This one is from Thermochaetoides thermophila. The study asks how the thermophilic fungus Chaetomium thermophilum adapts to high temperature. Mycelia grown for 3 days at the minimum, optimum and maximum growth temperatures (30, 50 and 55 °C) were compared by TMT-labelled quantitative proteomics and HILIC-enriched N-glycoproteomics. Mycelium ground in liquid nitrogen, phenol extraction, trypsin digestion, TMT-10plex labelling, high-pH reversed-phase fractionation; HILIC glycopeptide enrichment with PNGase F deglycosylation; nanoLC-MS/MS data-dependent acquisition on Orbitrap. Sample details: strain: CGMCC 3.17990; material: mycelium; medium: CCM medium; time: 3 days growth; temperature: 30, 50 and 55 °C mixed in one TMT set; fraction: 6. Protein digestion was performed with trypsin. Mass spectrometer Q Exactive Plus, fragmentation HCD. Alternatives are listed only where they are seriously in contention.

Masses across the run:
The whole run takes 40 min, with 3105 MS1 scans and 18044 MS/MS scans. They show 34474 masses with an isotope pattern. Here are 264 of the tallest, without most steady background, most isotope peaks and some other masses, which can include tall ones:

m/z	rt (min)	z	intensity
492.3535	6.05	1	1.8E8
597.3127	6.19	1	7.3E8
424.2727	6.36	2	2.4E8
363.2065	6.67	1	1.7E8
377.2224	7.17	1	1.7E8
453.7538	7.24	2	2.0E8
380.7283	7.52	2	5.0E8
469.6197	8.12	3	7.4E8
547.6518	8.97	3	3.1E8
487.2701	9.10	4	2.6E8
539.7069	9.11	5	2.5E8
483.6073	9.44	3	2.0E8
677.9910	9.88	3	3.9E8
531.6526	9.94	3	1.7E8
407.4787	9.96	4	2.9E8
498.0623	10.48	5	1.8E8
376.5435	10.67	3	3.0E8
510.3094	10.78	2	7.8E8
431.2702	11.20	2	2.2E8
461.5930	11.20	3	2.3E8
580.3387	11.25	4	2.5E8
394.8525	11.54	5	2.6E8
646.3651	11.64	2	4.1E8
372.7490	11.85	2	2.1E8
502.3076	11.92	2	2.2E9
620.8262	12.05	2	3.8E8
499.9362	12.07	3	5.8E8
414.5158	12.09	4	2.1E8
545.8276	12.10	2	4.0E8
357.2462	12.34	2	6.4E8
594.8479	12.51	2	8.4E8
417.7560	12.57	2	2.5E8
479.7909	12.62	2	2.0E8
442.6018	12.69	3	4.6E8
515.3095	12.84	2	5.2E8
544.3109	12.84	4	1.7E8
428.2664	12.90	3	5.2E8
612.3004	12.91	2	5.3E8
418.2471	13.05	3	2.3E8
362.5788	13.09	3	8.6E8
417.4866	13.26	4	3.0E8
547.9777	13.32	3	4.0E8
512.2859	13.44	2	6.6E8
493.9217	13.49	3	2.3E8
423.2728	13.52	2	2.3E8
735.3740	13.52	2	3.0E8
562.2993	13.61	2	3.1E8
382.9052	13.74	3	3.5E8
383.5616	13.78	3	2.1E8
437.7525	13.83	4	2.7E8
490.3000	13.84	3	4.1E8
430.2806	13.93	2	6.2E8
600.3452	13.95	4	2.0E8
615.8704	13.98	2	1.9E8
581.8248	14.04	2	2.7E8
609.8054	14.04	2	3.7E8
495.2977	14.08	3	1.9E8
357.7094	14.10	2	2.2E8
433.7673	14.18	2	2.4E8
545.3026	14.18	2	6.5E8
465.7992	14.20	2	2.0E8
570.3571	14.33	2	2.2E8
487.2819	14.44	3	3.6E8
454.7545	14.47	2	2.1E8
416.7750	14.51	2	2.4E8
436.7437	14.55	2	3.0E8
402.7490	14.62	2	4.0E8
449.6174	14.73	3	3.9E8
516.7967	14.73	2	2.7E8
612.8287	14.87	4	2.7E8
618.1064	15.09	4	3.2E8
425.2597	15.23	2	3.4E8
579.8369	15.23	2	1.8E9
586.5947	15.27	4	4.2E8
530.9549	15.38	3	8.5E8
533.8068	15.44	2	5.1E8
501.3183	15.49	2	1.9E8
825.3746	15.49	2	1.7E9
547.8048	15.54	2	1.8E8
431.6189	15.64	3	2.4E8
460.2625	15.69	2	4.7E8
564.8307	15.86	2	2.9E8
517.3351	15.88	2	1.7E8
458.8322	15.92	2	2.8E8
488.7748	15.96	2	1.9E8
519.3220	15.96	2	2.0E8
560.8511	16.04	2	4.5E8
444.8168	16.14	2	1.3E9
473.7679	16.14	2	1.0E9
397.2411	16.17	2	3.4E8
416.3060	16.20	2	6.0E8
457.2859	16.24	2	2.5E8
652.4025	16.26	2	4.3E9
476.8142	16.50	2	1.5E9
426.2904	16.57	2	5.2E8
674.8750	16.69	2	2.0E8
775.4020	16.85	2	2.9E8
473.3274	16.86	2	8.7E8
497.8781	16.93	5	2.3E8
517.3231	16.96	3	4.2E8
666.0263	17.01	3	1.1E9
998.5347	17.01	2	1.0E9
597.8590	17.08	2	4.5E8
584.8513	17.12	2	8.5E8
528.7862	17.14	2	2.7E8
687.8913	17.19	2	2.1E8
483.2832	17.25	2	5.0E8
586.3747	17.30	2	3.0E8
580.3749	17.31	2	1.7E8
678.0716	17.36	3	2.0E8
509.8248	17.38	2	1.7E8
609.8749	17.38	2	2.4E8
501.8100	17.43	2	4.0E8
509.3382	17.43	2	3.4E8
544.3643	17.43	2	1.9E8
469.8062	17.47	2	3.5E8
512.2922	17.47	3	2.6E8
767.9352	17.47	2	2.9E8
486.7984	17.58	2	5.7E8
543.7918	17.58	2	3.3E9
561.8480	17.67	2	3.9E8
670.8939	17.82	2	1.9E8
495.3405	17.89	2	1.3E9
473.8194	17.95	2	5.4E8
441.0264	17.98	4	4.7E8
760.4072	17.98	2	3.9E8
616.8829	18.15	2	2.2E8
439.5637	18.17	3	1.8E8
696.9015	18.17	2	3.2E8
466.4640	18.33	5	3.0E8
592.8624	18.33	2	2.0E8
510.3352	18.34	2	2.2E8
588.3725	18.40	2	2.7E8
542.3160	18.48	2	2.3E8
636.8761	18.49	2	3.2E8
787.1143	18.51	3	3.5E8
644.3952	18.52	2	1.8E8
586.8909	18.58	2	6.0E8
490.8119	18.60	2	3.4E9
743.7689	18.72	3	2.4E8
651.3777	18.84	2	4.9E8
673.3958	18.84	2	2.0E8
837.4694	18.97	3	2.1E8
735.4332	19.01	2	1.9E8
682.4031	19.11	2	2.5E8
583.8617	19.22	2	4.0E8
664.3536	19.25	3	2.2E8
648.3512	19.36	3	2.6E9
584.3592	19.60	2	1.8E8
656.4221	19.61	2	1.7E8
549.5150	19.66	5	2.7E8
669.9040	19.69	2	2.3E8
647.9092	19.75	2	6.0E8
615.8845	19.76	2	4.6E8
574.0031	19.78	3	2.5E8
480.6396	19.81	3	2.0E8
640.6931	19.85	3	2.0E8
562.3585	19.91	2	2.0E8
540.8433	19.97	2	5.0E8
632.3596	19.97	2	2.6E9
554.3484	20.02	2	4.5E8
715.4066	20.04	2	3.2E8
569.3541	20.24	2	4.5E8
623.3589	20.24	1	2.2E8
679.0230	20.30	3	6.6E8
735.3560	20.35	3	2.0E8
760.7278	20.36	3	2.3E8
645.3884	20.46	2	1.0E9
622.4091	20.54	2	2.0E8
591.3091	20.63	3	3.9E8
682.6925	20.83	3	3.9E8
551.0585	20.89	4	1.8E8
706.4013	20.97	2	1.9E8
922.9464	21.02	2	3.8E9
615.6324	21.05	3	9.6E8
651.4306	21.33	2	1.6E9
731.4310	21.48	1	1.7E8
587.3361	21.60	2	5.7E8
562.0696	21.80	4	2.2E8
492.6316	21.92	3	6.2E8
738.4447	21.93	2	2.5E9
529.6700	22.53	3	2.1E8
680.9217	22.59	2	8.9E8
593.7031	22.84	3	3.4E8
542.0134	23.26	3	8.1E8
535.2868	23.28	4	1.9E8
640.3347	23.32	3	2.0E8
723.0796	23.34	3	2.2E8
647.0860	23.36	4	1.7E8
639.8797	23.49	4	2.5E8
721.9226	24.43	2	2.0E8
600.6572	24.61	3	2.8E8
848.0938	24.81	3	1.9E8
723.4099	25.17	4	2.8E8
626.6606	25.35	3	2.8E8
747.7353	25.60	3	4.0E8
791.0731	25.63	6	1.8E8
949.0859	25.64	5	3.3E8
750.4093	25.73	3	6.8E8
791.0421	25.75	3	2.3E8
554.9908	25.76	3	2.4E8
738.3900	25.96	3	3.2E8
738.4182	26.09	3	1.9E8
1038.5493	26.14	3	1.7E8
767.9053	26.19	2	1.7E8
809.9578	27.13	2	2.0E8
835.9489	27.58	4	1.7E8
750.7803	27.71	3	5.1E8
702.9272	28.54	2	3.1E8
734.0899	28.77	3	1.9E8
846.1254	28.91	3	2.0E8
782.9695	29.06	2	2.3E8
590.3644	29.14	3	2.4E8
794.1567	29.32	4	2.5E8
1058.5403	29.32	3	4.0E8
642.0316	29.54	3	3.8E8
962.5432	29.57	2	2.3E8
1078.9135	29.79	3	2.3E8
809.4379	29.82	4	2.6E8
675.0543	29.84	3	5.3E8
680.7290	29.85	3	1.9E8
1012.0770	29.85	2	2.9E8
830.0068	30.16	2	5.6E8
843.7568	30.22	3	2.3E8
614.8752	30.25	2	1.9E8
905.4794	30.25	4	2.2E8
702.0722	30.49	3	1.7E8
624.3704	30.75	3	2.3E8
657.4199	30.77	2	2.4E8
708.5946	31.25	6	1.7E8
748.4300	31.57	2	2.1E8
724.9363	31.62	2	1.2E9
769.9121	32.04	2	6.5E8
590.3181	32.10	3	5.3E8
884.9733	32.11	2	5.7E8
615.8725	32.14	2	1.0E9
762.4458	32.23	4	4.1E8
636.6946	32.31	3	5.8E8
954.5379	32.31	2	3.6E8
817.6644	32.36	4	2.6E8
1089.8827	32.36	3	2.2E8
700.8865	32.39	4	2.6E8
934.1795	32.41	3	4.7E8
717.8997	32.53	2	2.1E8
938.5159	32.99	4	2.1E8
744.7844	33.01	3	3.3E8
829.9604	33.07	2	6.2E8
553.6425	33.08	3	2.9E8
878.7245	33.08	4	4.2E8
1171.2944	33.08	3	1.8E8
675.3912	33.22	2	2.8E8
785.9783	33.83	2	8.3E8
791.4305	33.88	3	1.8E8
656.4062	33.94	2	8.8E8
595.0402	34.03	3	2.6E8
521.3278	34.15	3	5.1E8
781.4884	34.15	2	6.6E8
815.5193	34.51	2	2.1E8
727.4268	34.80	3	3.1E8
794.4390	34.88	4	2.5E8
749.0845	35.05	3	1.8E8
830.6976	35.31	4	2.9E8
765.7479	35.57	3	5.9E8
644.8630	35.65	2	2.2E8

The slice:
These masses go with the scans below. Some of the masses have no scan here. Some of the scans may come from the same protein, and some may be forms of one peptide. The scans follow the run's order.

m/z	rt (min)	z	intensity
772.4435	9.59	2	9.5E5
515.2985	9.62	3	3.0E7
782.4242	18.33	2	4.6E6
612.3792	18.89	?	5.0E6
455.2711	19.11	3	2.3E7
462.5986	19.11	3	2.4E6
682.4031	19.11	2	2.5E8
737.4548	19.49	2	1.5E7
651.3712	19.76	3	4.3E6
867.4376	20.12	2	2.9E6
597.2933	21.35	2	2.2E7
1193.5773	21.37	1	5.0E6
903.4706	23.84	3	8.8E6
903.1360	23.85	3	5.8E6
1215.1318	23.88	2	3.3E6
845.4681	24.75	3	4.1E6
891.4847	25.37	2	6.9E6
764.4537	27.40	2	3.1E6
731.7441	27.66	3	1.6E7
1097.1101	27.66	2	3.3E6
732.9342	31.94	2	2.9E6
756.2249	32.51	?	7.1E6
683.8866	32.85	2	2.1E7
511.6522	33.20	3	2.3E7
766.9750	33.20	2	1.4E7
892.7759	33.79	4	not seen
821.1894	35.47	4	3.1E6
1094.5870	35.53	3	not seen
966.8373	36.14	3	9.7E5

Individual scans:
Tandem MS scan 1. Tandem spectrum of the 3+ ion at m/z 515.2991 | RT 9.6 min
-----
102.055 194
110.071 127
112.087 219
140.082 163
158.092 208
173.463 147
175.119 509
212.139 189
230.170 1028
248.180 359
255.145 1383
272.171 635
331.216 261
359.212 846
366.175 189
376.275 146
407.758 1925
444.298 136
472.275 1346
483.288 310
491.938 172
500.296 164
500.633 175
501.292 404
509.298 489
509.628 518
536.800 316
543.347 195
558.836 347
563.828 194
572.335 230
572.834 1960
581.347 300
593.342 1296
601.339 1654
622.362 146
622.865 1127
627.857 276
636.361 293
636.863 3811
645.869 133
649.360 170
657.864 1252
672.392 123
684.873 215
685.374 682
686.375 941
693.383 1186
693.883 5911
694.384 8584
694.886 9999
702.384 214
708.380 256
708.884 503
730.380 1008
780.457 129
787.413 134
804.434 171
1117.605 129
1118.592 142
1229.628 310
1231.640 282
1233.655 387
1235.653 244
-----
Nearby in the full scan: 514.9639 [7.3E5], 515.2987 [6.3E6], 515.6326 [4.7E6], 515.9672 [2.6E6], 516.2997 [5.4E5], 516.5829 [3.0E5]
First choice: (tmt)-EIEEGK(tmt)QPR [high]
Fragment matches: 102.055 -> imm E; 112.087 -> imm R-NH3; 158.092 -> y1-NH3; 175.119 -> y1; 230.170 -> intact tag; 255.145 -> y2-NH3; 272.171 -> y2; 331.216 -> a1; 359.212 -> b1; 407.758 -> y5++; 444.298 -> a2; 472.275 -> y6++; 509.298 -> precursor-H2O+++; 509.628 -> precursor-NH3+++; 536.800 -> y7++; 543.347 -> internal-GK(tmt)Q; 563.828 -> b6-H2O++; 572.834 -> b6++; 593.342 -> y8++; 601.339 -> b3; 627.857 -> b7-H2O++; 636.863 -> b7++; 702.384 -> a4; 730.380 -> b4

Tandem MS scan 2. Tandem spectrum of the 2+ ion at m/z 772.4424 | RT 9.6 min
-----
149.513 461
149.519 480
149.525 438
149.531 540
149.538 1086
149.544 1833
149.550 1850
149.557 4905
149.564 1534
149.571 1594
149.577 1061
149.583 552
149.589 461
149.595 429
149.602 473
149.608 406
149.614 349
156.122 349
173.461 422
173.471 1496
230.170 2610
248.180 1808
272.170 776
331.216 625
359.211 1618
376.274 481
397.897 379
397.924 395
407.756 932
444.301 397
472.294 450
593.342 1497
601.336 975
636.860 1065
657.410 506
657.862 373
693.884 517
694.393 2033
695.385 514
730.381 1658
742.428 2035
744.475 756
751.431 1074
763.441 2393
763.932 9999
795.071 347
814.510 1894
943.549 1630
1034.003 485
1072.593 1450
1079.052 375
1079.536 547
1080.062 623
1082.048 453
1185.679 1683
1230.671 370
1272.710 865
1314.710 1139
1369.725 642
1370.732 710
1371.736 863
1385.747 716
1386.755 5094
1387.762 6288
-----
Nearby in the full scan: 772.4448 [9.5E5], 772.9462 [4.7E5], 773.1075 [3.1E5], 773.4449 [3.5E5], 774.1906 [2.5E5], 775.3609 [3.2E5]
The same neutral mass as scan 1, in a different charge state and at about the same time. The peaks in common include scan 1's b1, b3, b4, b7++, y2, y5++ and y8++.
First choice: (tmt)-EIEEGK(tmt)QPR [fairly high]
Fragment matches: 230.170 -> intact tag; 272.170 -> y2; 331.216 -> a1; 359.211 -> b1; 407.756 -> y5++; 444.301 -> a2; 472.294 -> b2; 593.342 -> y8++; 601.336 -> b3; 636.860 -> b7++; 730.381 -> b4; 763.441 -> precursor-H2O++; 763.932 -> precursor-NH3++; 814.510 -> y5; 943.549 -> y6; 1072.593 -> y7; 1185.679 -> y8; 1272.710 -> b7

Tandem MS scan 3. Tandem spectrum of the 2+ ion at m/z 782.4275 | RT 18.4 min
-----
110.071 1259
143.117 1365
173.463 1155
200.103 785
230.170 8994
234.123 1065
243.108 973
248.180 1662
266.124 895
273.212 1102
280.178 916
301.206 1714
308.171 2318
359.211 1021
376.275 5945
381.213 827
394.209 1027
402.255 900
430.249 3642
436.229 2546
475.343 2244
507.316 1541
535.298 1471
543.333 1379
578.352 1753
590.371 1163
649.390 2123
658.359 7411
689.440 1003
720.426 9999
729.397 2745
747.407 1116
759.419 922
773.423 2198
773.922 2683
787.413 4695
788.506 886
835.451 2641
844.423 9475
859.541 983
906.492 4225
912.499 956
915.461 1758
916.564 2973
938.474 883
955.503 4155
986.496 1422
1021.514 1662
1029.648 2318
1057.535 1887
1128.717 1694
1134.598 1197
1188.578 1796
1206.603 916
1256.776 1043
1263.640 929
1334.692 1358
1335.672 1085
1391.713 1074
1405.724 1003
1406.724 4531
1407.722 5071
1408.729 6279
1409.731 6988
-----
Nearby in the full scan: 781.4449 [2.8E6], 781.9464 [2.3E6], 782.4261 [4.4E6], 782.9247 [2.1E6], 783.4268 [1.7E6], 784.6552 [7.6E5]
First choice: (tmt)-AELDANAAAMK(tmt) as its M+1 isotope [fairly high]
Fragment matches: 230.170 -> intact tag; 273.212 -> a1; 301.206 -> b1; 376.275 -> y1; 402.255 -> a2; 430.249 -> b2; 507.316 -> y2; 543.333 -> b3; 578.352 -> y3; 649.390 -> y4; 658.359 -> b4; 720.426 -> y5; 729.397 -> b5; 773.423 -> precursor-NH3++; 773.922 -> precursor-NH3++ isotope

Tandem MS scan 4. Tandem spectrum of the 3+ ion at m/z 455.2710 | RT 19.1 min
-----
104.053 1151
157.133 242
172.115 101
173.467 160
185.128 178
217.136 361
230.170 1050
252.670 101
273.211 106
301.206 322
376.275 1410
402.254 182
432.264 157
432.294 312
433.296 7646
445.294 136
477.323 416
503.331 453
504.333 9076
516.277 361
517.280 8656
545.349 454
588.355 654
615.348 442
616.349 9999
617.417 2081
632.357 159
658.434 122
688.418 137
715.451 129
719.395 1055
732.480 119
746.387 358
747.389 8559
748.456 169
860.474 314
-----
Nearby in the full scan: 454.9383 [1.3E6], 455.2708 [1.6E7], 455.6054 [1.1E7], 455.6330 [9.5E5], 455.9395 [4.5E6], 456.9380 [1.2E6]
First choice: (tmt)-ATDVMIAGK(tmt) [high]
Fragment matches: 104.053 -> imm M; 157.133 -> internal-IA-CO; 185.128 -> internal-IA; 230.170 -> intact tag; 252.670 -> y3++; 273.211 -> a1; 301.206 -> b1; 376.275 -> y1; 402.254 -> b2; 433.296 -> y2; 504.333 -> y3; 517.280 -> b3; 588.355 -> a4; 616.349 -> b4; 617.417 -> y4; 719.395 -> a5; 747.389 -> b5; 748.456 -> y5; 860.474 -> b6

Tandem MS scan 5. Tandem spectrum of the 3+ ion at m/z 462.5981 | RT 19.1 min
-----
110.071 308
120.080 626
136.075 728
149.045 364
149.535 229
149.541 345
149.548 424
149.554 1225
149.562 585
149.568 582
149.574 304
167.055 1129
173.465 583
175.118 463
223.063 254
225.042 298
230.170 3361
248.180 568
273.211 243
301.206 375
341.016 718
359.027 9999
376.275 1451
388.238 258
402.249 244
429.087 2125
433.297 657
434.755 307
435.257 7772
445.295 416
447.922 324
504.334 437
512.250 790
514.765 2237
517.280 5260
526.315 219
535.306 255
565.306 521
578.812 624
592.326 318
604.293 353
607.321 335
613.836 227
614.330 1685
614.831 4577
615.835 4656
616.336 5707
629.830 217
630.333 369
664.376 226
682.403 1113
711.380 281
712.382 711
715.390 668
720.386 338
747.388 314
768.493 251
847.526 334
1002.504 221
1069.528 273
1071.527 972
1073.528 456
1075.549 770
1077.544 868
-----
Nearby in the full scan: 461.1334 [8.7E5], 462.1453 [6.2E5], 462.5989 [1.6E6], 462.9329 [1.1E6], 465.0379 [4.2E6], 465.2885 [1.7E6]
First choice: unknown

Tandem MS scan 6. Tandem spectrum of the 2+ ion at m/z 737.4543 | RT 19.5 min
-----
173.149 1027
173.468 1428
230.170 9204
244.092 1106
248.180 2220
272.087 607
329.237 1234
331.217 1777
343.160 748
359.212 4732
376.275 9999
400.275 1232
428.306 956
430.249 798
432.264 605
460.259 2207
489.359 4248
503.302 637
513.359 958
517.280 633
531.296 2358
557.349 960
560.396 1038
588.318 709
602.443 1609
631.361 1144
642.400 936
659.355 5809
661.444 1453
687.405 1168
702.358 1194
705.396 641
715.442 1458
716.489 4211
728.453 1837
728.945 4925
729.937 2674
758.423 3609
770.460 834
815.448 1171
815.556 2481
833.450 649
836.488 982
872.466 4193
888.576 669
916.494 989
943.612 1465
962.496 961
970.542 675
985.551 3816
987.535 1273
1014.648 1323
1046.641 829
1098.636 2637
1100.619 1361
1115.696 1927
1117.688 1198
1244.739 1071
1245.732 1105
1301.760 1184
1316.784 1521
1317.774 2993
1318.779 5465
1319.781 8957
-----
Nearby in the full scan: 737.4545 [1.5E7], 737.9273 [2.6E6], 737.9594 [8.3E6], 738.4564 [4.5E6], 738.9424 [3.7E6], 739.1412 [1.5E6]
First choice: (tmt)-ETAQVNLIK(tmt) [high]
Fragment matches: 230.170 -> intact tag; 331.217 -> a1; 359.212 -> b1; 376.275 -> y1; 432.264 -> a2; 460.259 -> b2; 489.359 -> y2; 503.302 -> a3; 531.296 -> b3; 602.443 -> y3; 631.361 -> a4; 659.355 -> b4; 716.489 -> y4; 728.453 -> precursor-H2O++; 728.945 -> precursor-NH3++; 758.423 -> b5; 815.556 -> y5; 872.466 -> b6; 943.612 -> y6; 985.551 -> b7; 1014.648 -> y7; 1098.636 -> b8; 1115.696 -> y8
Apparently also in the isolation window: (tmt)-EASANLTALK(tmt), charge 2, m/z 738.45; its peaks: 430.249 -> b2; 517.280 -> b3; 560.396 -> y3; 588.318 -> b4; 661.444 -> y4; 702.358 -> b5; 815.448 -> b6; 888.576 -> y6; 916.494 -> b7; 987.535 -> b8; 1046.641 -> y8; 1100.619 -> b9

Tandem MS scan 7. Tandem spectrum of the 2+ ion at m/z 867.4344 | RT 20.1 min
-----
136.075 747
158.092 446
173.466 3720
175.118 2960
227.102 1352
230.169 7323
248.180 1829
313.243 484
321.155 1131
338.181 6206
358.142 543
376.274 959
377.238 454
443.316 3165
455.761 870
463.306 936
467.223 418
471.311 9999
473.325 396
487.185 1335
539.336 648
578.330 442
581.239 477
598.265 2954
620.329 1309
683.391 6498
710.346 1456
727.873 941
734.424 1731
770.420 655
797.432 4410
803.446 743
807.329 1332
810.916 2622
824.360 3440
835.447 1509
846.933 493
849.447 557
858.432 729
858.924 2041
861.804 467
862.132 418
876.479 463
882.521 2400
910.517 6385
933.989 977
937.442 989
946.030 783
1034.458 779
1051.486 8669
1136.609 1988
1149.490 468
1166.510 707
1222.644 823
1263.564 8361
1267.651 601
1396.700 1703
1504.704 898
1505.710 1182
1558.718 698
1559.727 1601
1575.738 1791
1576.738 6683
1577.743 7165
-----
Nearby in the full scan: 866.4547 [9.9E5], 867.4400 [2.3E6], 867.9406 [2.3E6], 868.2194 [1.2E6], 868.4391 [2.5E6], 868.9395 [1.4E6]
First choice: (ac)-AK(tmt)PDNLPEMEYR [high]
Fragment matches: 136.075 -> imm Y; 158.092 -> y1-NH3; 175.118 -> y1; 227.102 -> internal-PE; 230.169 -> intact tag; 321.155 -> y2-NH3; 338.181 -> y2; 358.142 -> internal-PEM; 443.316 -> a2; 455.761 -> b6++; 467.223 -> y3; 471.311 -> b2; 487.185 -> internal-PEME; 581.239 -> y4-NH3; 598.265 -> y4; 683.391 -> b4; 797.432 -> b5; 807.329 -> y6-NH3; 810.916 -> y11++; 824.360 -> y6; 858.432 -> precursor-H2O++; 858.924 -> precursor-NH3++; 882.521 -> a6; 910.517 -> b6; 937.442 -> y7; 1034.458 -> y8-NH3; 1051.486 -> y8; 1136.609 -> b8; 1149.490 -> y9-NH3; 1166.510 -> y9; 1263.564 -> y10; 1267.651 -> b9; 1396.700 -> b10

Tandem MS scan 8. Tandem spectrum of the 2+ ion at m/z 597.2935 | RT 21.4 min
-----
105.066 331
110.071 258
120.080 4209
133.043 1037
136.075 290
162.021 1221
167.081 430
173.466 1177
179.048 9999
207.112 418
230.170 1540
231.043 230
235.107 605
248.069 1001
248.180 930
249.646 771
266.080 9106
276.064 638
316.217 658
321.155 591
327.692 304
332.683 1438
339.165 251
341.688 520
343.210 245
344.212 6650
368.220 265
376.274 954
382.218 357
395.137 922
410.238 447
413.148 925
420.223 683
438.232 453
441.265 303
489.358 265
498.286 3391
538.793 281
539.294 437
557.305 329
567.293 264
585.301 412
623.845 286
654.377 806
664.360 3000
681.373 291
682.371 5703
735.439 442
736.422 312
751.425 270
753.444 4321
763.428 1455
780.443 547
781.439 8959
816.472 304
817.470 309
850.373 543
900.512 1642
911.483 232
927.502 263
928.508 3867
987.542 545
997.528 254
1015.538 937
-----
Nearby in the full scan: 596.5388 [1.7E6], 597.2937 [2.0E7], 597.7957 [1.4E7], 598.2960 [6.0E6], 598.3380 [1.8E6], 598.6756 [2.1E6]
First choice: (tmt)-NPGPSVFSC(cam) [high]
Fragment matches: 120.080 -> imm F; 133.043 -> imm C(cam); 179.048 -> y1; 207.112 -> internal-FS-CO; 230.170 -> intact tag; 235.107 -> internal-FS; 248.069 -> y2-H2O; 266.080 -> y2; 316.217 -> a1; 339.165 -> internal-PGPS; 344.212 -> b1; 395.137 -> y3-H2O; 413.148 -> y3; 438.232 -> internal-PGPSV; 441.265 -> b2; 498.286 -> b3; 585.301 -> internal-PGPSVF; 654.377 -> a5; 664.360 -> b5-H2O; 682.371 -> b5; 753.444 -> a6; 763.428 -> b6-H2O; 781.439 -> b6; 850.373 -> y8; 900.512 -> a7; 911.483 -> b7-NH3; 928.508 -> b7; 987.542 -> a8; 997.528 -> b8-H2O; 1015.538 -> b8

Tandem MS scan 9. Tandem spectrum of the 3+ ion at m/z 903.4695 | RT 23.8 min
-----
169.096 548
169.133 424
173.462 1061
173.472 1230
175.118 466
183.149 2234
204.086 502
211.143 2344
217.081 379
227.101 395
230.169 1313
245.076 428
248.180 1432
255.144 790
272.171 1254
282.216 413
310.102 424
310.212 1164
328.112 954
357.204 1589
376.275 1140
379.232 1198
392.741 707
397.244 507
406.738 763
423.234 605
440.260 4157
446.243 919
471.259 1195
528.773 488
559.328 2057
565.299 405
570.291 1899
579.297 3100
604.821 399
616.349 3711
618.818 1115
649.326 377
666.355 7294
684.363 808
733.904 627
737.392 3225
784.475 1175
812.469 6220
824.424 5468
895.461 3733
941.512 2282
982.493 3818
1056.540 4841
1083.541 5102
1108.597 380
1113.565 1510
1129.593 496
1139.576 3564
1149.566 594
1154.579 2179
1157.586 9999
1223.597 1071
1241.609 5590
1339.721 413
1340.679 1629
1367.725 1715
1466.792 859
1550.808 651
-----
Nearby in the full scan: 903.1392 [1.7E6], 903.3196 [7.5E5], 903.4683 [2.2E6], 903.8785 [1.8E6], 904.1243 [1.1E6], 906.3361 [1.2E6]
First choice: (tmt)-SELGPVEDTPLVSATSASAPEPAPR as its M+1 isotope [high]
Fragment matches: 169.096 -> internal-AP; 175.118 -> y1; 183.149 -> internal-PL-CO; 211.143 -> internal-PL; 217.081 -> internal-DT; 227.101 -> internal-PE; 230.169 -> intact tag; 245.076 -> internal-ED; 255.144 -> y2-NH3; 272.171 -> y2; 310.212 -> internal-PLV; 397.244 -> internal-PLVS; 423.234 -> y4-NH3; 440.260 -> y4; 446.243 -> b2; 559.328 -> b3; 616.349 -> b4; 649.326 -> y6-NH3; 666.355 -> y6; 737.392 -> y7; 784.475 -> a6; 812.469 -> b6; 824.424 -> y8; 895.461 -> y9; 941.512 -> b7; 982.493 -> y10; 1056.540 -> b8; 1083.541 -> y11; 1129.593 -> a9; 1139.576 -> b9-H2O; 1154.579 -> y12; 1157.586 -> b9; 1223.597 -> y13-H2O; 1241.609 -> y13; 1339.721 -> a11; 1340.679 -> y14; 1367.725 -> b11; 1466.792 -> b12; 1550.808 -> y16

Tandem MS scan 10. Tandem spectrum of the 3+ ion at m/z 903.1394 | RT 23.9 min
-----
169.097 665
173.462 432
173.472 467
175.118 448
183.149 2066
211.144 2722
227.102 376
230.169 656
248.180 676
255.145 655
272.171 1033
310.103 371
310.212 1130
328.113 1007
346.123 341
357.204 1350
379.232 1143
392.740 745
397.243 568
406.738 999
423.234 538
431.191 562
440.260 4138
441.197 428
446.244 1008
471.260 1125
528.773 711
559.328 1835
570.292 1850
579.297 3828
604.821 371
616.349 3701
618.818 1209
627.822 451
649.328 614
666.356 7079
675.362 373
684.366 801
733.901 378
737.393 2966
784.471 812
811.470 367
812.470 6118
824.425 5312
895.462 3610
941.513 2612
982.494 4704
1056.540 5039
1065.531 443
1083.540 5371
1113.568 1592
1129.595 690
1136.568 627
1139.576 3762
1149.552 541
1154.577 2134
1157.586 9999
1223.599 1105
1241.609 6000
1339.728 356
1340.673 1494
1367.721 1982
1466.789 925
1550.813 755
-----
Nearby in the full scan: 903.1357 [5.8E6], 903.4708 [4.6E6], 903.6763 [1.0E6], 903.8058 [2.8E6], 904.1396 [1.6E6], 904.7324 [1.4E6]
First choice: (tmt)-SELGPVEDTPLVSATSASAPEPAPR [high]
Fragment matches: 169.097 -> internal-AP; 175.118 -> y1; 183.149 -> internal-PL-CO; 211.144 -> internal-PL; 227.102 -> internal-PE; 230.169 -> intact tag; 255.145 -> y2-NH3; 272.171 -> y2; 310.212 -> internal-PLV; 328.113 -> internal-EDT-H2O; 346.123 -> internal-EDT; 397.243 -> internal-PLVS; 423.234 -> y4-NH3; 440.260 -> y4; 441.197 -> internal-PVED; 446.244 -> b2; 559.328 -> b3; 616.349 -> b4; 649.328 -> y6-NH3; 666.356 -> y6; 737.393 -> y7; 784.471 -> a6; 812.470 -> b6; 824.425 -> y8; 895.462 -> y9; 941.513 -> b7; 982.494 -> y10; 1056.540 -> b8; 1065.531 -> y11-H2O; 1083.540 -> y11; 1129.595 -> a9; 1136.568 -> y12-H2O; 1139.576 -> b9-H2O; 1154.577 -> y12; 1157.586 -> b9; 1223.599 -> y13-H2O; 1241.609 -> y13; 1339.728 -> a11; 1340.673 -> y14; 1367.721 -> b11; 1466.789 -> b12; 1550.813 -> y16

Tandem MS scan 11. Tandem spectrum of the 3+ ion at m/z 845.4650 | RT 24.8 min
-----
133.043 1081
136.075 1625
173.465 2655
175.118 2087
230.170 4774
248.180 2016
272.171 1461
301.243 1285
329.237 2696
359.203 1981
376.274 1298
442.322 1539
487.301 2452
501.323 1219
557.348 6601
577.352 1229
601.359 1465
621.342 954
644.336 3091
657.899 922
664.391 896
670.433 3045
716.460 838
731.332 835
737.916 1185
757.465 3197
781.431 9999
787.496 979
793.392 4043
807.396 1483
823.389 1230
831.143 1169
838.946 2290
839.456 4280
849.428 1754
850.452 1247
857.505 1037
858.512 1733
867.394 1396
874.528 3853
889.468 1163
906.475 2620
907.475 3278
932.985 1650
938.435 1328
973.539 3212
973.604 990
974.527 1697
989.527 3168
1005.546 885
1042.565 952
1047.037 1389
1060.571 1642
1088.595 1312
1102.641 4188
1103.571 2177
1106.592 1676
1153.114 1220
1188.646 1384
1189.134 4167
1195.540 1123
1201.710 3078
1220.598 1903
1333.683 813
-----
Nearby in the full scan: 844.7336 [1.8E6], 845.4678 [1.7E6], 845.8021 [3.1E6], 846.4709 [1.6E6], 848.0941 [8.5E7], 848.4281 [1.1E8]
First choice: (tmt)-VLDISTN(deam)SC(cam)IVEVSAK(tmt)PSR [high]
Fragment matches: 133.043 -> imm C(cam); 175.118 -> y1; 230.170 -> intact tag; 301.243 -> a1; 329.237 -> b1; 359.203 -> y3; 442.322 -> b2; 487.301 -> y7++; 557.348 -> b3; 601.359 -> y9++; 657.899 -> y10++; 670.433 -> b4; 716.460 -> y4; 737.916 -> y11++; 757.465 -> b5; 781.431 -> y12++; 787.496 -> y5; 838.946 -> y13++; 839.456 -> precursor-H2O+++; 857.505 -> y6-NH3; 858.512 -> b6; 874.528 -> y6; 889.468 -> y14++; 932.985 -> y15++; 973.539 -> b7; 973.604 -> y7; 989.527 -> y16++; 1042.565 -> b8-H2O; 1047.037 -> y17++; 1060.571 -> b8; 1088.595 -> b16++; 1102.641 -> y8; 1201.710 -> y9; 1220.598 -> b9; 1333.683 -> b10

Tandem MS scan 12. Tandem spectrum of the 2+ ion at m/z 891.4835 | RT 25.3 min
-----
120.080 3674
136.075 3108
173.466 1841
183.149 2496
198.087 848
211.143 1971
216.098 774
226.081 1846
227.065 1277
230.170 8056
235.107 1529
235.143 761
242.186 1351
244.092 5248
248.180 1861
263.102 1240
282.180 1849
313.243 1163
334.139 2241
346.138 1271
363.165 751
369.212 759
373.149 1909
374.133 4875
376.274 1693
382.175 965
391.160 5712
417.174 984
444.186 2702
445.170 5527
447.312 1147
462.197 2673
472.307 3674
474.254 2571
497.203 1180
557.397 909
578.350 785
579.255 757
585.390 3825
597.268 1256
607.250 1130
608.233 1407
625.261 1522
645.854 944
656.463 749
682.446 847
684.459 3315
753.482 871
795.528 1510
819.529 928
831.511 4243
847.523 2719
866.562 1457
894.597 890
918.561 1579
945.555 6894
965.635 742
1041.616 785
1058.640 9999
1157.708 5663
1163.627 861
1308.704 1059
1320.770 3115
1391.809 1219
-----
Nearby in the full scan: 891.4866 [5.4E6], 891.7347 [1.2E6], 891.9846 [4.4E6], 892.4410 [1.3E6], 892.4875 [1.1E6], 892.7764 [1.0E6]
First choice: no confident match

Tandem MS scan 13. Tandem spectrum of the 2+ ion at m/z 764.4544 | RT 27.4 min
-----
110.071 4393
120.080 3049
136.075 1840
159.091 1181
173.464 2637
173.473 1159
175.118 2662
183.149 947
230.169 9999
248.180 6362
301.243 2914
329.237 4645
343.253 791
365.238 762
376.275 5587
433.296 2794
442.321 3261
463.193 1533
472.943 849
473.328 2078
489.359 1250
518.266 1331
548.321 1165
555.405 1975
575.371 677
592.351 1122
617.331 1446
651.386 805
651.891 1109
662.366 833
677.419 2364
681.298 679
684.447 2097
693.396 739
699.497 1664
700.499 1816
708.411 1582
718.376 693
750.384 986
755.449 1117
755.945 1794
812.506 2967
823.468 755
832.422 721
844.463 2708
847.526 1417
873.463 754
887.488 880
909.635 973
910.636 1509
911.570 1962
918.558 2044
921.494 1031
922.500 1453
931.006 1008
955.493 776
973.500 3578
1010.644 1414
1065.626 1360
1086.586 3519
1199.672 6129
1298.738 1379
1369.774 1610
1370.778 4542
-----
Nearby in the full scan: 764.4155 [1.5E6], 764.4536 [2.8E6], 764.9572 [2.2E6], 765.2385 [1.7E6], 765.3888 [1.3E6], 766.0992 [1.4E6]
First choice: (tmt)-VLIEQVVGQASR [high]
Fragment matches: 175.118 -> y1; 230.169 -> intact tag; 301.243 -> a1; 329.237 -> b1; 442.321 -> b2; 518.266 -> y5; 555.405 -> b3; 617.331 -> y6; 684.447 -> b4; 755.449 -> precursor-H2O++; 755.945 -> precursor-NH3++; 812.506 -> b5; 844.463 -> y8; 911.570 -> b6; 955.493 -> y9-H2O; 973.500 -> y9; 1010.644 -> b7; 1086.586 -> y10; 1199.672 -> y11

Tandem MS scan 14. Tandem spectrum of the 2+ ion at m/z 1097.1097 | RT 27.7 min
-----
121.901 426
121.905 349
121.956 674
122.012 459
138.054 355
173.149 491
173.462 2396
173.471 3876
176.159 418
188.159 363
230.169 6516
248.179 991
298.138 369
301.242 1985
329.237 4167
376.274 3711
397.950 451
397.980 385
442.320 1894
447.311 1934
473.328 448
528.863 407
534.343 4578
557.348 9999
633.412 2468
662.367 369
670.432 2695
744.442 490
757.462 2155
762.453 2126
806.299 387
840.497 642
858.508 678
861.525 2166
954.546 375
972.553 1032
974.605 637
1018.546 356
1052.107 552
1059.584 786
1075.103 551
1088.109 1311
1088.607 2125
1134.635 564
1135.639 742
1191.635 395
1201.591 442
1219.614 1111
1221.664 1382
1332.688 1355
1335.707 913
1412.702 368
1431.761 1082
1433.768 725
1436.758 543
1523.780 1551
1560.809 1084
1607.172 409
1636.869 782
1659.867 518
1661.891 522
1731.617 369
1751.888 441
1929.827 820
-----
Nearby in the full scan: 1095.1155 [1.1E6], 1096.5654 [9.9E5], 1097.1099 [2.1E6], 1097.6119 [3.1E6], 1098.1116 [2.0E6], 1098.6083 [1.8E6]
Compared with scan 11, this peptide measures about 341.17 Da lighter. The peaks in common include scan 11's b1, b2, b3, b4, b5 and b6.
First choice: (tmt)-VLDISTNSC(cam)IVEVSAK(tmt) [high]
Fragment matches: 230.169 -> intact tag; 301.242 -> a1; 329.237 -> b1; 376.274 -> y1; 442.320 -> b2; 447.311 -> y2; 534.343 -> y3; 557.348 -> b3; 633.412 -> y4; 670.432 -> b4; 744.442 -> y5-H2O; 757.462 -> b5; 762.453 -> y5; 840.497 -> b6-H2O; 858.508 -> b6; 861.525 -> y6; 954.546 -> b7-H2O; 972.553 -> b7; 974.605 -> y7; 1059.584 -> b8; 1088.109 -> precursor-H2O++; 1088.607 -> precursor-H2O++ isotope; 1134.635 -> y8; 1135.639 -> y8 isotope; 1219.614 -> b9; 1221.664 -> y9; 1332.688 -> b10; 1335.707 -> y10; 1431.761 -> b11; 1436.758 -> y11; 1523.780 -> y12; 1560.809 -> b12; 1636.869 -> y13; 1659.867 -> b13; 1751.888 -> y14

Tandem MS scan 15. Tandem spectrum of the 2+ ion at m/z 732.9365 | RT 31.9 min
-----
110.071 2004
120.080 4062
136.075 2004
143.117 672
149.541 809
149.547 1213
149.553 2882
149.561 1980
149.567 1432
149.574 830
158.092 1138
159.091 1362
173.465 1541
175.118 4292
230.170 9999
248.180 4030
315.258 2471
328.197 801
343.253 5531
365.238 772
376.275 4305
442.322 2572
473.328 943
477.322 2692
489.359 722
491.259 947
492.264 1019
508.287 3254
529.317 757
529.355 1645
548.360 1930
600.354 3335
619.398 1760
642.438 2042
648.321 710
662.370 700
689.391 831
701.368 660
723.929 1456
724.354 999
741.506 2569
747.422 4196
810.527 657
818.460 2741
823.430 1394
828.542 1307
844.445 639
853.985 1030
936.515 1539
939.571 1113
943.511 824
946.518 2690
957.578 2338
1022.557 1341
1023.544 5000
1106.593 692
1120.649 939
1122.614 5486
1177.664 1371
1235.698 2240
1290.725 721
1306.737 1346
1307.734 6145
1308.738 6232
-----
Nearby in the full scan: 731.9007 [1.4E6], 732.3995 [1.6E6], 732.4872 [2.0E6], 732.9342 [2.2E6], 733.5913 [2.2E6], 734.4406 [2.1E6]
First choice: (tmt)-LVSLVSEYGLR [high]
Fragment matches: 136.075 -> imm Y; 158.092 -> y1-NH3; 175.118 -> y1; 230.170 -> intact tag; 315.258 -> a1; 328.197 -> y3-NH3; 343.253 -> b1; 442.322 -> b2; 491.259 -> y4-NH3; 508.287 -> y4; 529.355 -> b3; 642.438 -> b4; 723.929 -> precursor-H2O++; 724.354 -> y6; 741.506 -> b5; 810.527 -> b6-H2O; 823.430 -> y7; 828.542 -> b6; 936.515 -> y8; 939.571 -> b7-H2O; 957.578 -> b7; 1023.544 -> y9; 1120.649 -> b8; 1122.614 -> y10; 1177.664 -> b9

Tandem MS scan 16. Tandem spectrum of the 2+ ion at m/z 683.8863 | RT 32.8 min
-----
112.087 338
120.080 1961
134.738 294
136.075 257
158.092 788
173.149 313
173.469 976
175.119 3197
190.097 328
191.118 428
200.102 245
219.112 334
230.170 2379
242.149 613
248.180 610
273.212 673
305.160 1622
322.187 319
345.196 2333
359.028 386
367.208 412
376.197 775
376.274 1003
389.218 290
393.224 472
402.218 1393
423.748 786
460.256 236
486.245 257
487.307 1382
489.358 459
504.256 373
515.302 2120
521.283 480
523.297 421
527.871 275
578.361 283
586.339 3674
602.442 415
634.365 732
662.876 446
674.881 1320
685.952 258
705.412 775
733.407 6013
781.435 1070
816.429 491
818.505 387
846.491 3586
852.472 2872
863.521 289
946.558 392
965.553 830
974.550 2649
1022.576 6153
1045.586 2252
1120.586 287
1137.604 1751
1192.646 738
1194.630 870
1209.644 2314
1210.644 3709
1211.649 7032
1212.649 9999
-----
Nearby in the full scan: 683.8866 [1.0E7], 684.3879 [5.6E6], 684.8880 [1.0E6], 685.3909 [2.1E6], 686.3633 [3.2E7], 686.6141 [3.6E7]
First choice: (tmt)-DGIAFLQAFR [high]
Fragment matches: 112.087 -> imm R-NH3; 120.080 -> imm F; 158.092 -> y1-NH3; 175.119 -> y1; 191.118 -> internal-AF-CO; 200.102 -> internal-QA; 219.112 -> internal-AF; 230.170 -> intact tag; 242.149 -> internal-LQ; 305.160 -> y2-NH3; 322.187 -> y2; 345.196 -> b1; 376.197 -> y3-NH3; 389.218 -> internal-FLQ; 393.224 -> y3; 402.218 -> b2; 460.256 -> internal-AFLQ; 487.307 -> a3; 504.256 -> y4-NH3; 515.302 -> b3; 521.283 -> y4; 586.339 -> b4; 634.365 -> y5; 674.881 -> precursor-H2O++; 705.412 -> a5; 733.407 -> b5; 781.435 -> y6; 846.491 -> b6; 852.472 -> y7; 946.558 -> a7; 965.553 -> y8; 974.550 -> b7; 1022.576 -> y9; 1045.586 -> b8; 1192.646 -> b9

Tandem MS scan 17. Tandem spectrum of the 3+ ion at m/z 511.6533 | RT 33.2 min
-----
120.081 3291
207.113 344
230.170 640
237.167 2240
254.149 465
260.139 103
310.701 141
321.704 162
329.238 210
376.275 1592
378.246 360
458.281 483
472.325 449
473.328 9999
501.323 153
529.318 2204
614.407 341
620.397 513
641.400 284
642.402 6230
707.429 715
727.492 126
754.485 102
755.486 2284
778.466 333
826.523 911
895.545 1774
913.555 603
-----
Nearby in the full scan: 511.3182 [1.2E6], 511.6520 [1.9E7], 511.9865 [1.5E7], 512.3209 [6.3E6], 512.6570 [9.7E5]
First choice: (tmt)-VEALLASFPK(tmt) [high]
Fragment matches: 120.081 -> imm F; 230.170 -> intact tag; 237.167 -> y2++; 310.701 -> y3++; 329.238 -> b1; 376.275 -> y1; 458.281 -> b2; 473.328 -> y2; 501.323 -> a3; 529.318 -> b3; 614.407 -> a4; 620.397 -> y3; 642.402 -> b4; 707.429 -> y4; 727.492 -> a5; 755.486 -> b5; 778.466 -> y5; 826.523 -> b6; 895.545 -> b7-H2O; 913.555 -> b7

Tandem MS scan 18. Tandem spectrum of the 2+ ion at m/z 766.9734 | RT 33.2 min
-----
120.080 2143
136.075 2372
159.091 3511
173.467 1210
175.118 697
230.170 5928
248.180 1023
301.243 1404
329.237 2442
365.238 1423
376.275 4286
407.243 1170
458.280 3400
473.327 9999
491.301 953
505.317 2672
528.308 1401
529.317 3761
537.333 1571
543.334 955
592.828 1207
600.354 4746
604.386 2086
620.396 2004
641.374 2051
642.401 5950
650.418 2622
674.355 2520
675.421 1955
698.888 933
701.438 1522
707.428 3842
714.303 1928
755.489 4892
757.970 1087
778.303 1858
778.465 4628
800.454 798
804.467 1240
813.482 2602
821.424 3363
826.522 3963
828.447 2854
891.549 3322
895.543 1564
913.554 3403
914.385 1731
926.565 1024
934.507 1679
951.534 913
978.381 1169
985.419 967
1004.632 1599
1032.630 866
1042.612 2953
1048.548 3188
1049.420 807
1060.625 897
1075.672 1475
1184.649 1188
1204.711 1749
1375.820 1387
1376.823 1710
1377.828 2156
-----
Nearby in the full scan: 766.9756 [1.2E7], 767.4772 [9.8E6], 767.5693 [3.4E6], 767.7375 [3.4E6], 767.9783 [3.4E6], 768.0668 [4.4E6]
Same neutral mass as scan 17, at another charge and at about the same time. Shared peaks include scan 17's b5, b6, b7, y1, y2, y3, y4 and y5.
First choice: (tmt)-VEALLASFPK(tmt) [high]
Fragment matches: 120.080 -> imm F; 230.170 -> intact tag; 301.243 -> a1; 329.237 -> b1; 376.275 -> y1; 458.280 -> b2; 473.327 -> y2; 529.317 -> b3; 620.396 -> y3; 642.401 -> b4; 707.428 -> y4; 755.489 -> b5; 757.970 -> precursor-H2O++; 778.465 -> y5; 826.522 -> b6; 891.549 -> y6; 895.543 -> b7-H2O; 913.554 -> b7; 1004.632 -> y7; 1032.630 -> a8; 1042.612 -> b8-H2O; 1060.625 -> b8; 1075.672 -> y8; 1204.711 -> y9

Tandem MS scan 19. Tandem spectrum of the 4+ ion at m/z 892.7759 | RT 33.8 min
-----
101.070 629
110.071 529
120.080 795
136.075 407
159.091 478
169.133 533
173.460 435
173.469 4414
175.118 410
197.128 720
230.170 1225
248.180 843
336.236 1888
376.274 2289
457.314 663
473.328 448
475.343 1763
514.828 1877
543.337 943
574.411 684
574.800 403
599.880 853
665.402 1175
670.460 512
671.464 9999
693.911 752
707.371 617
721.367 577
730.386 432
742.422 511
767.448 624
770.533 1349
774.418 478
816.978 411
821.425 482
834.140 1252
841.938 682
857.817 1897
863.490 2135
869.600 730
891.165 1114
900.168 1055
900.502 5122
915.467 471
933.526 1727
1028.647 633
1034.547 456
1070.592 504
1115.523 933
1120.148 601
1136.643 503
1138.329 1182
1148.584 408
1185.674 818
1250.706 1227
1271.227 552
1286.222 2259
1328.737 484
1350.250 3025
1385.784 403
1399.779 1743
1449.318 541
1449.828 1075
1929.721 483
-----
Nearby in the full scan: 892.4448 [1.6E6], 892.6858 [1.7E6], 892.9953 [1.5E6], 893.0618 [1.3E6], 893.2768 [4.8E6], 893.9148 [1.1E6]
First choice: (tmt)-K(tmt)NIVDGIMGFVERPVGTVEAQVVPVVK(tmt) [high]
Fragment matches: 101.070 -> imm Q; 120.080 -> imm F; 169.133 -> internal-PV-CO; 197.128 -> internal-PV; 230.170 -> intact tag; 336.236 -> y4++; 376.274 -> y1; 457.314 -> b4++; 475.343 -> y2; 514.828 -> b5++; 543.337 -> b6++; 574.411 -> y3; 599.880 -> b7++; 665.402 -> b8++; 671.464 -> y4; 693.911 -> b9++; 767.448 -> b10++; 770.533 -> y5; 816.978 -> b11++; 834.140 -> b19+++; 857.817 -> b20+++; 869.600 -> y6; 900.502 -> b21+++; 933.526 -> b22+++; 1028.647 -> b5; 1120.148 -> y19++; 1136.643 -> b17++; 1185.674 -> y20++; 1250.706 -> b19++; 1286.222 -> b20++; 1350.250 -> b21++; 1399.779 -> b22++; 1449.318 -> b23++; 1449.828 -> b23++ isotope

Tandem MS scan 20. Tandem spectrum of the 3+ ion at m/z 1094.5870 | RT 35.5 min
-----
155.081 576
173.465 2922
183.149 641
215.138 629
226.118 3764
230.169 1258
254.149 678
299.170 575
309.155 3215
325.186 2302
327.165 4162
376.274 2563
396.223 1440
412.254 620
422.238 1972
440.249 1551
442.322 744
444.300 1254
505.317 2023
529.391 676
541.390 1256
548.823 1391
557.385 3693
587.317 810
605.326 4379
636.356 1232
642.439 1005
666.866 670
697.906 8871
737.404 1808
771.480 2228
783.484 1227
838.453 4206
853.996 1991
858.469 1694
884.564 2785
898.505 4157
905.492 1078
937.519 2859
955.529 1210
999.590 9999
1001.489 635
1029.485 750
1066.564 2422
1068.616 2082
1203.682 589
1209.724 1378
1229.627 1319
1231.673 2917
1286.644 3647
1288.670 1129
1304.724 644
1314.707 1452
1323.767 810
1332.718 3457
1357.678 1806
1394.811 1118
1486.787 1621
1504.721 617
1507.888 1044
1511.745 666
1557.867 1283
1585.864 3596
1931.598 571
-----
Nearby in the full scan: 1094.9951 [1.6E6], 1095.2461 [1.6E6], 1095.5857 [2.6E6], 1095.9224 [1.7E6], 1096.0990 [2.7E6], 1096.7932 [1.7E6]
First choice: (tmt)-VLVTEIDPINALQAAM(ox)AGYEVTTMEK(tmt) [high]
Fragment matches: 230.169 -> intact tag; 299.170 -> internal-INA; 325.186 -> internal-PIN; 376.274 -> y1; 396.223 -> internal-PINA; 412.254 -> internal-INAL; 442.322 -> b2; 505.317 -> y2; 541.390 -> b3; 636.356 -> y3; 642.439 -> b4; 737.404 -> y4; 771.480 -> b5; 838.453 -> y5; 884.564 -> b6; 937.519 -> y6; 999.590 -> b7; 1066.564 -> y7; 1209.724 -> b9; 1229.627 -> y8; 1286.644 -> y9; 1323.767 -> b10; 1357.678 -> y10; 1394.811 -> b11; 1504.721 -> y11; 1507.888 -> b12

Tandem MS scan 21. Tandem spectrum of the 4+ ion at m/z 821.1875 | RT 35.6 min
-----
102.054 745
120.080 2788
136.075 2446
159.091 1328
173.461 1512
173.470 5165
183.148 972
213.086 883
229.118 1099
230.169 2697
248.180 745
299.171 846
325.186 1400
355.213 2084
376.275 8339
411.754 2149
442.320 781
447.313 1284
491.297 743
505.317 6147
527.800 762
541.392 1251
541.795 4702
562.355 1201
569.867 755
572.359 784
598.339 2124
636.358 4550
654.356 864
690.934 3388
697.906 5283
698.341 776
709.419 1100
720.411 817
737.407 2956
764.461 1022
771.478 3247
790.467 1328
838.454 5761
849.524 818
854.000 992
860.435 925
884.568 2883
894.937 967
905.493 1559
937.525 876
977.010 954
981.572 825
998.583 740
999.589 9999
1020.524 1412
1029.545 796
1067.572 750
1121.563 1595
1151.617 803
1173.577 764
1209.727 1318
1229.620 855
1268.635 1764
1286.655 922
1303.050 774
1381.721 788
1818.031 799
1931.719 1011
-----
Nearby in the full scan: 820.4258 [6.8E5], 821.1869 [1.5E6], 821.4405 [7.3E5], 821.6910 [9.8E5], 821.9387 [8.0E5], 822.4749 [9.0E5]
Same neutral mass as scan 20, at another charge and at about the same time. The peaks in common include that scan's y1, y2, y3, y4, y5, y6, y8 and y9.
First choice: (tmt)-VLVTEIDPINALQAAM(ox)AGYEVTTMEK(tmt) [high]
Fragment matches: 102.054 -> imm E; 136.075 -> imm Y; 213.086 -> internal-DP; 229.118 -> internal-ID; 230.169 -> intact tag; 299.171 -> internal-INA; 325.186 -> internal-PIN; 376.275 -> y1; 442.320 -> b2; 505.317 -> y2; 541.392 -> b3; 636.358 -> y3; 737.407 -> y4; 771.478 -> b5; 838.454 -> y5; 884.568 -> b6; 937.525 -> y6; 981.572 -> b7-H2O; 999.589 -> b7; 1209.727 -> b9; 1229.620 -> y8; 1268.635 -> y9-H2O; 1286.655 -> y9
Apparently also in the isolation window: (tmt)-AVATHLMELFTDDDLWK(tmt), charge 3, m/z 821.77; its peaks: 562.355 -> y2; 572.359 -> b4; 709.419 -> b5; 790.467 -> y4; 905.493 -> y5; 1020.524 -> y6; 1121.563 -> y7; 1381.721 -> y9

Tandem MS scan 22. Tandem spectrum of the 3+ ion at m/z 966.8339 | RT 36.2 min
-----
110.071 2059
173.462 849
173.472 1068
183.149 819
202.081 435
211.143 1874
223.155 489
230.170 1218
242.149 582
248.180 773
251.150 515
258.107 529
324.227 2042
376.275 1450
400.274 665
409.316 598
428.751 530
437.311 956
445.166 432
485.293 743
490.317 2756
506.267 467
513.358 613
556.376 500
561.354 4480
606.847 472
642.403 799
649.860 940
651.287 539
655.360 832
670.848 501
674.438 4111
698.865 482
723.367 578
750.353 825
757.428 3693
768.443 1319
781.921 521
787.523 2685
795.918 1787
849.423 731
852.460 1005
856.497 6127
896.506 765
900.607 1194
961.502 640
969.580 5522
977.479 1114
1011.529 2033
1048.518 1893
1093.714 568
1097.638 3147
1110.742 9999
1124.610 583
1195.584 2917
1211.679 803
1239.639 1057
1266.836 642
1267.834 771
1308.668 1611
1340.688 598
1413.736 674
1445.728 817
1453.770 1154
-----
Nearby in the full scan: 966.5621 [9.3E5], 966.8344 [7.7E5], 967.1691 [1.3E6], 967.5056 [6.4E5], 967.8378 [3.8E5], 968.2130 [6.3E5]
First choice: (tmt)-Q(-nh3)SNILQDIDTLHLFAQVVTNTC(cam)R [low]; alternatively (tmt)-QSN(-nh3)ILQDIDTLHLFAQVVTNTC(cam)R [very low]
Fragment matches for the leading candidate: 110.071 -> imm H; 230.170 -> intact tag; 651.287 -> y5; 655.360 -> b4; 723.367 -> y12++; 750.353 -> y6; 768.443 -> b5; 795.918 -> b12++; 849.423 -> y7; 852.460 -> b13++; 896.506 -> b6; 977.479 -> y8; 1011.529 -> b7; 1048.518 -> y9; 1124.610 -> b8; 1195.584 -> y10; 1239.639 -> b9; 1308.668 -> y11; 1340.688 -> b10; 1445.728 -> y12; 1453.770 -> b11

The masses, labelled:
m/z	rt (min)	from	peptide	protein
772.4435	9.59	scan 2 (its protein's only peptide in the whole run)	(tmt)-EIEEGK(tmt)QPR	Glycine cleavage system P protein (G0S0R1) (rests on one peptide)
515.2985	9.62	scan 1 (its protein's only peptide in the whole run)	(tmt)-EIEEGK(tmt)QPR	Glycine cleavage system P protein (G0S0R1) (rests on one peptide)
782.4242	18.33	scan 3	(tmt)-AELDANAAAMK(tmt) as its M+1 isotope	5-methyltetrahydropteroyltriglutamate--homocysteine S-methyltransferase (G0S4R4)
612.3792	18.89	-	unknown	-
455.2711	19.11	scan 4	(tmt)-ATDVMIAGK(tmt)	Adenosylhomocysteinase (G0S4M7)
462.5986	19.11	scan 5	unknown	-
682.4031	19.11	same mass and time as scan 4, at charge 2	(tmt)-ATDVMIAGK(tmt)	Adenosylhomocysteinase (G0S4M7)
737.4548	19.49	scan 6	(tmt)-ETAQVNLIK(tmt)	Methyltransferase type 11 domain-containing protein (G0SE37)
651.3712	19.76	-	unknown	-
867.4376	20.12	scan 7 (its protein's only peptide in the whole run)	(ac)-AK(tmt)PDNLPEMEYR	Putative voltage-gated protein (G0SEH4) (rests on one peptide)
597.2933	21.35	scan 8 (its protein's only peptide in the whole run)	(tmt)-NPGPSVFSC(cam)	lytic cellulose monooxygenase (C4-dehydrogenating) (G0RYQ6) (rests on one peptide)
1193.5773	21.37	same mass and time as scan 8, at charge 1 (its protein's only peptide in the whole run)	(tmt)-NPGPSVFSC(cam)	lytic cellulose monooxygenase (C4-dehydrogenating) (G0RYQ6) (rests on one peptide)
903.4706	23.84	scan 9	(tmt)-SELGPVEDTPLVSATSASAPEPAPR as its M+1 isotope	Coatomer subunit delta (G0S6I4)
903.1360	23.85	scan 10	(tmt)-SELGPVEDTPLVSATSASAPEPAPR	Coatomer subunit delta (G0S6I4)
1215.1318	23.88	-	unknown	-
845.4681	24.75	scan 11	(tmt)-VLDISTN(deam)SC(cam)IVEVSAK(tmt)PSR	Acetolactate synthase small subunit-like protein (G0S046)
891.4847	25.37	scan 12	unknown	-
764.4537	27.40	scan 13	(tmt)-VLIEQVVGQASR	ELMO domain-containing protein (G0SC67)
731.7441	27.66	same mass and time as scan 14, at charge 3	(tmt)-VLDISTNSC(cam)IVEVSAK(tmt)	Acetolactate synthase small subunit-like protein (G0S046)
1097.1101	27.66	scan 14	(tmt)-VLDISTNSC(cam)IVEVSAK(tmt)	Acetolactate synthase small subunit-like protein (G0S046)
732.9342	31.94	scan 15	(tmt)-LVSLVSEYGLR	ELMO domain-containing protein (G0SC67)
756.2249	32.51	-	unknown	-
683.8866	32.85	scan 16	(tmt)-DGIAFLQAFR	Methyltransferase type 11 domain-containing protein (G0SE37)
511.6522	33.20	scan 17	(tmt)-VEALLASFPK(tmt)	Coatomer subunit delta (G0S6I4)
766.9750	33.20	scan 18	(tmt)-VEALLASFPK(tmt)	Coatomer subunit delta (G0S6I4)
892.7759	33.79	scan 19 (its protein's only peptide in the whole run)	(tmt)-K(tmt)NIVDGIMGFVERPVGTVEAQVVPVVK(tmt)	Chalcone isomerase-like protein (G0SH64) (rests on one peptide)
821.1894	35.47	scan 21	(tmt)-VLVTEIDPINALQAAM(ox)AGYEVTTMEK(tmt)	Adenosylhomocysteinase (G0S4M7)
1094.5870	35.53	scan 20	(tmt)-VLVTEIDPINALQAAM(ox)AGYEVTTMEK(tmt)	Adenosylhomocysteinase (G0S4M7)
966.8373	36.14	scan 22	(tmt)-Q(-nh3)SNILQDIDTLHLFAQVVTNTC(cam)R (only a guess)	Coatomer subunit delta (G0S6I4), if the peptide is right

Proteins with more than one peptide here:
- Scans 4, 20 and 21: 2 peptides of Adenosylhomocysteinase (CTHT_0031560, G0S4M7, Chaetomium thermophilum). These scans cover residues 209-217 and 242-267 of its 449 residues.
- Scans 6 and 16: 2 peptides of Methyltransferase type 11 domain-containing protein (CTHT_0062290, G0SE37, Chaetomium thermophilum). These scans cover residues 72-80 and 345-354 of its 375 residues.
- Scans 9, 10, 17 and 18: 2 peptides of Coatomer subunit delta (CTHT_0026330, G0S6I4, Chaetomium thermophilum). These scans cover residues 29-38 and 242-266 of its 513 residues. Scan 22 may belong here too.
- Scans 11 and 14: 2 peptides of Acetolactate synthase small subunit-like protein (CTHT_0008710, G0S046, Chaetomium thermophilum). These scans cover residues 254-272 of its 325 residues.
- Scans 13 and 15: 2 peptides of ELMO domain-containing protein (CTHT_0056120, G0SC67, Chaetomium thermophilum). These scans cover residues 491-502 and 742-752 of its 789 residues.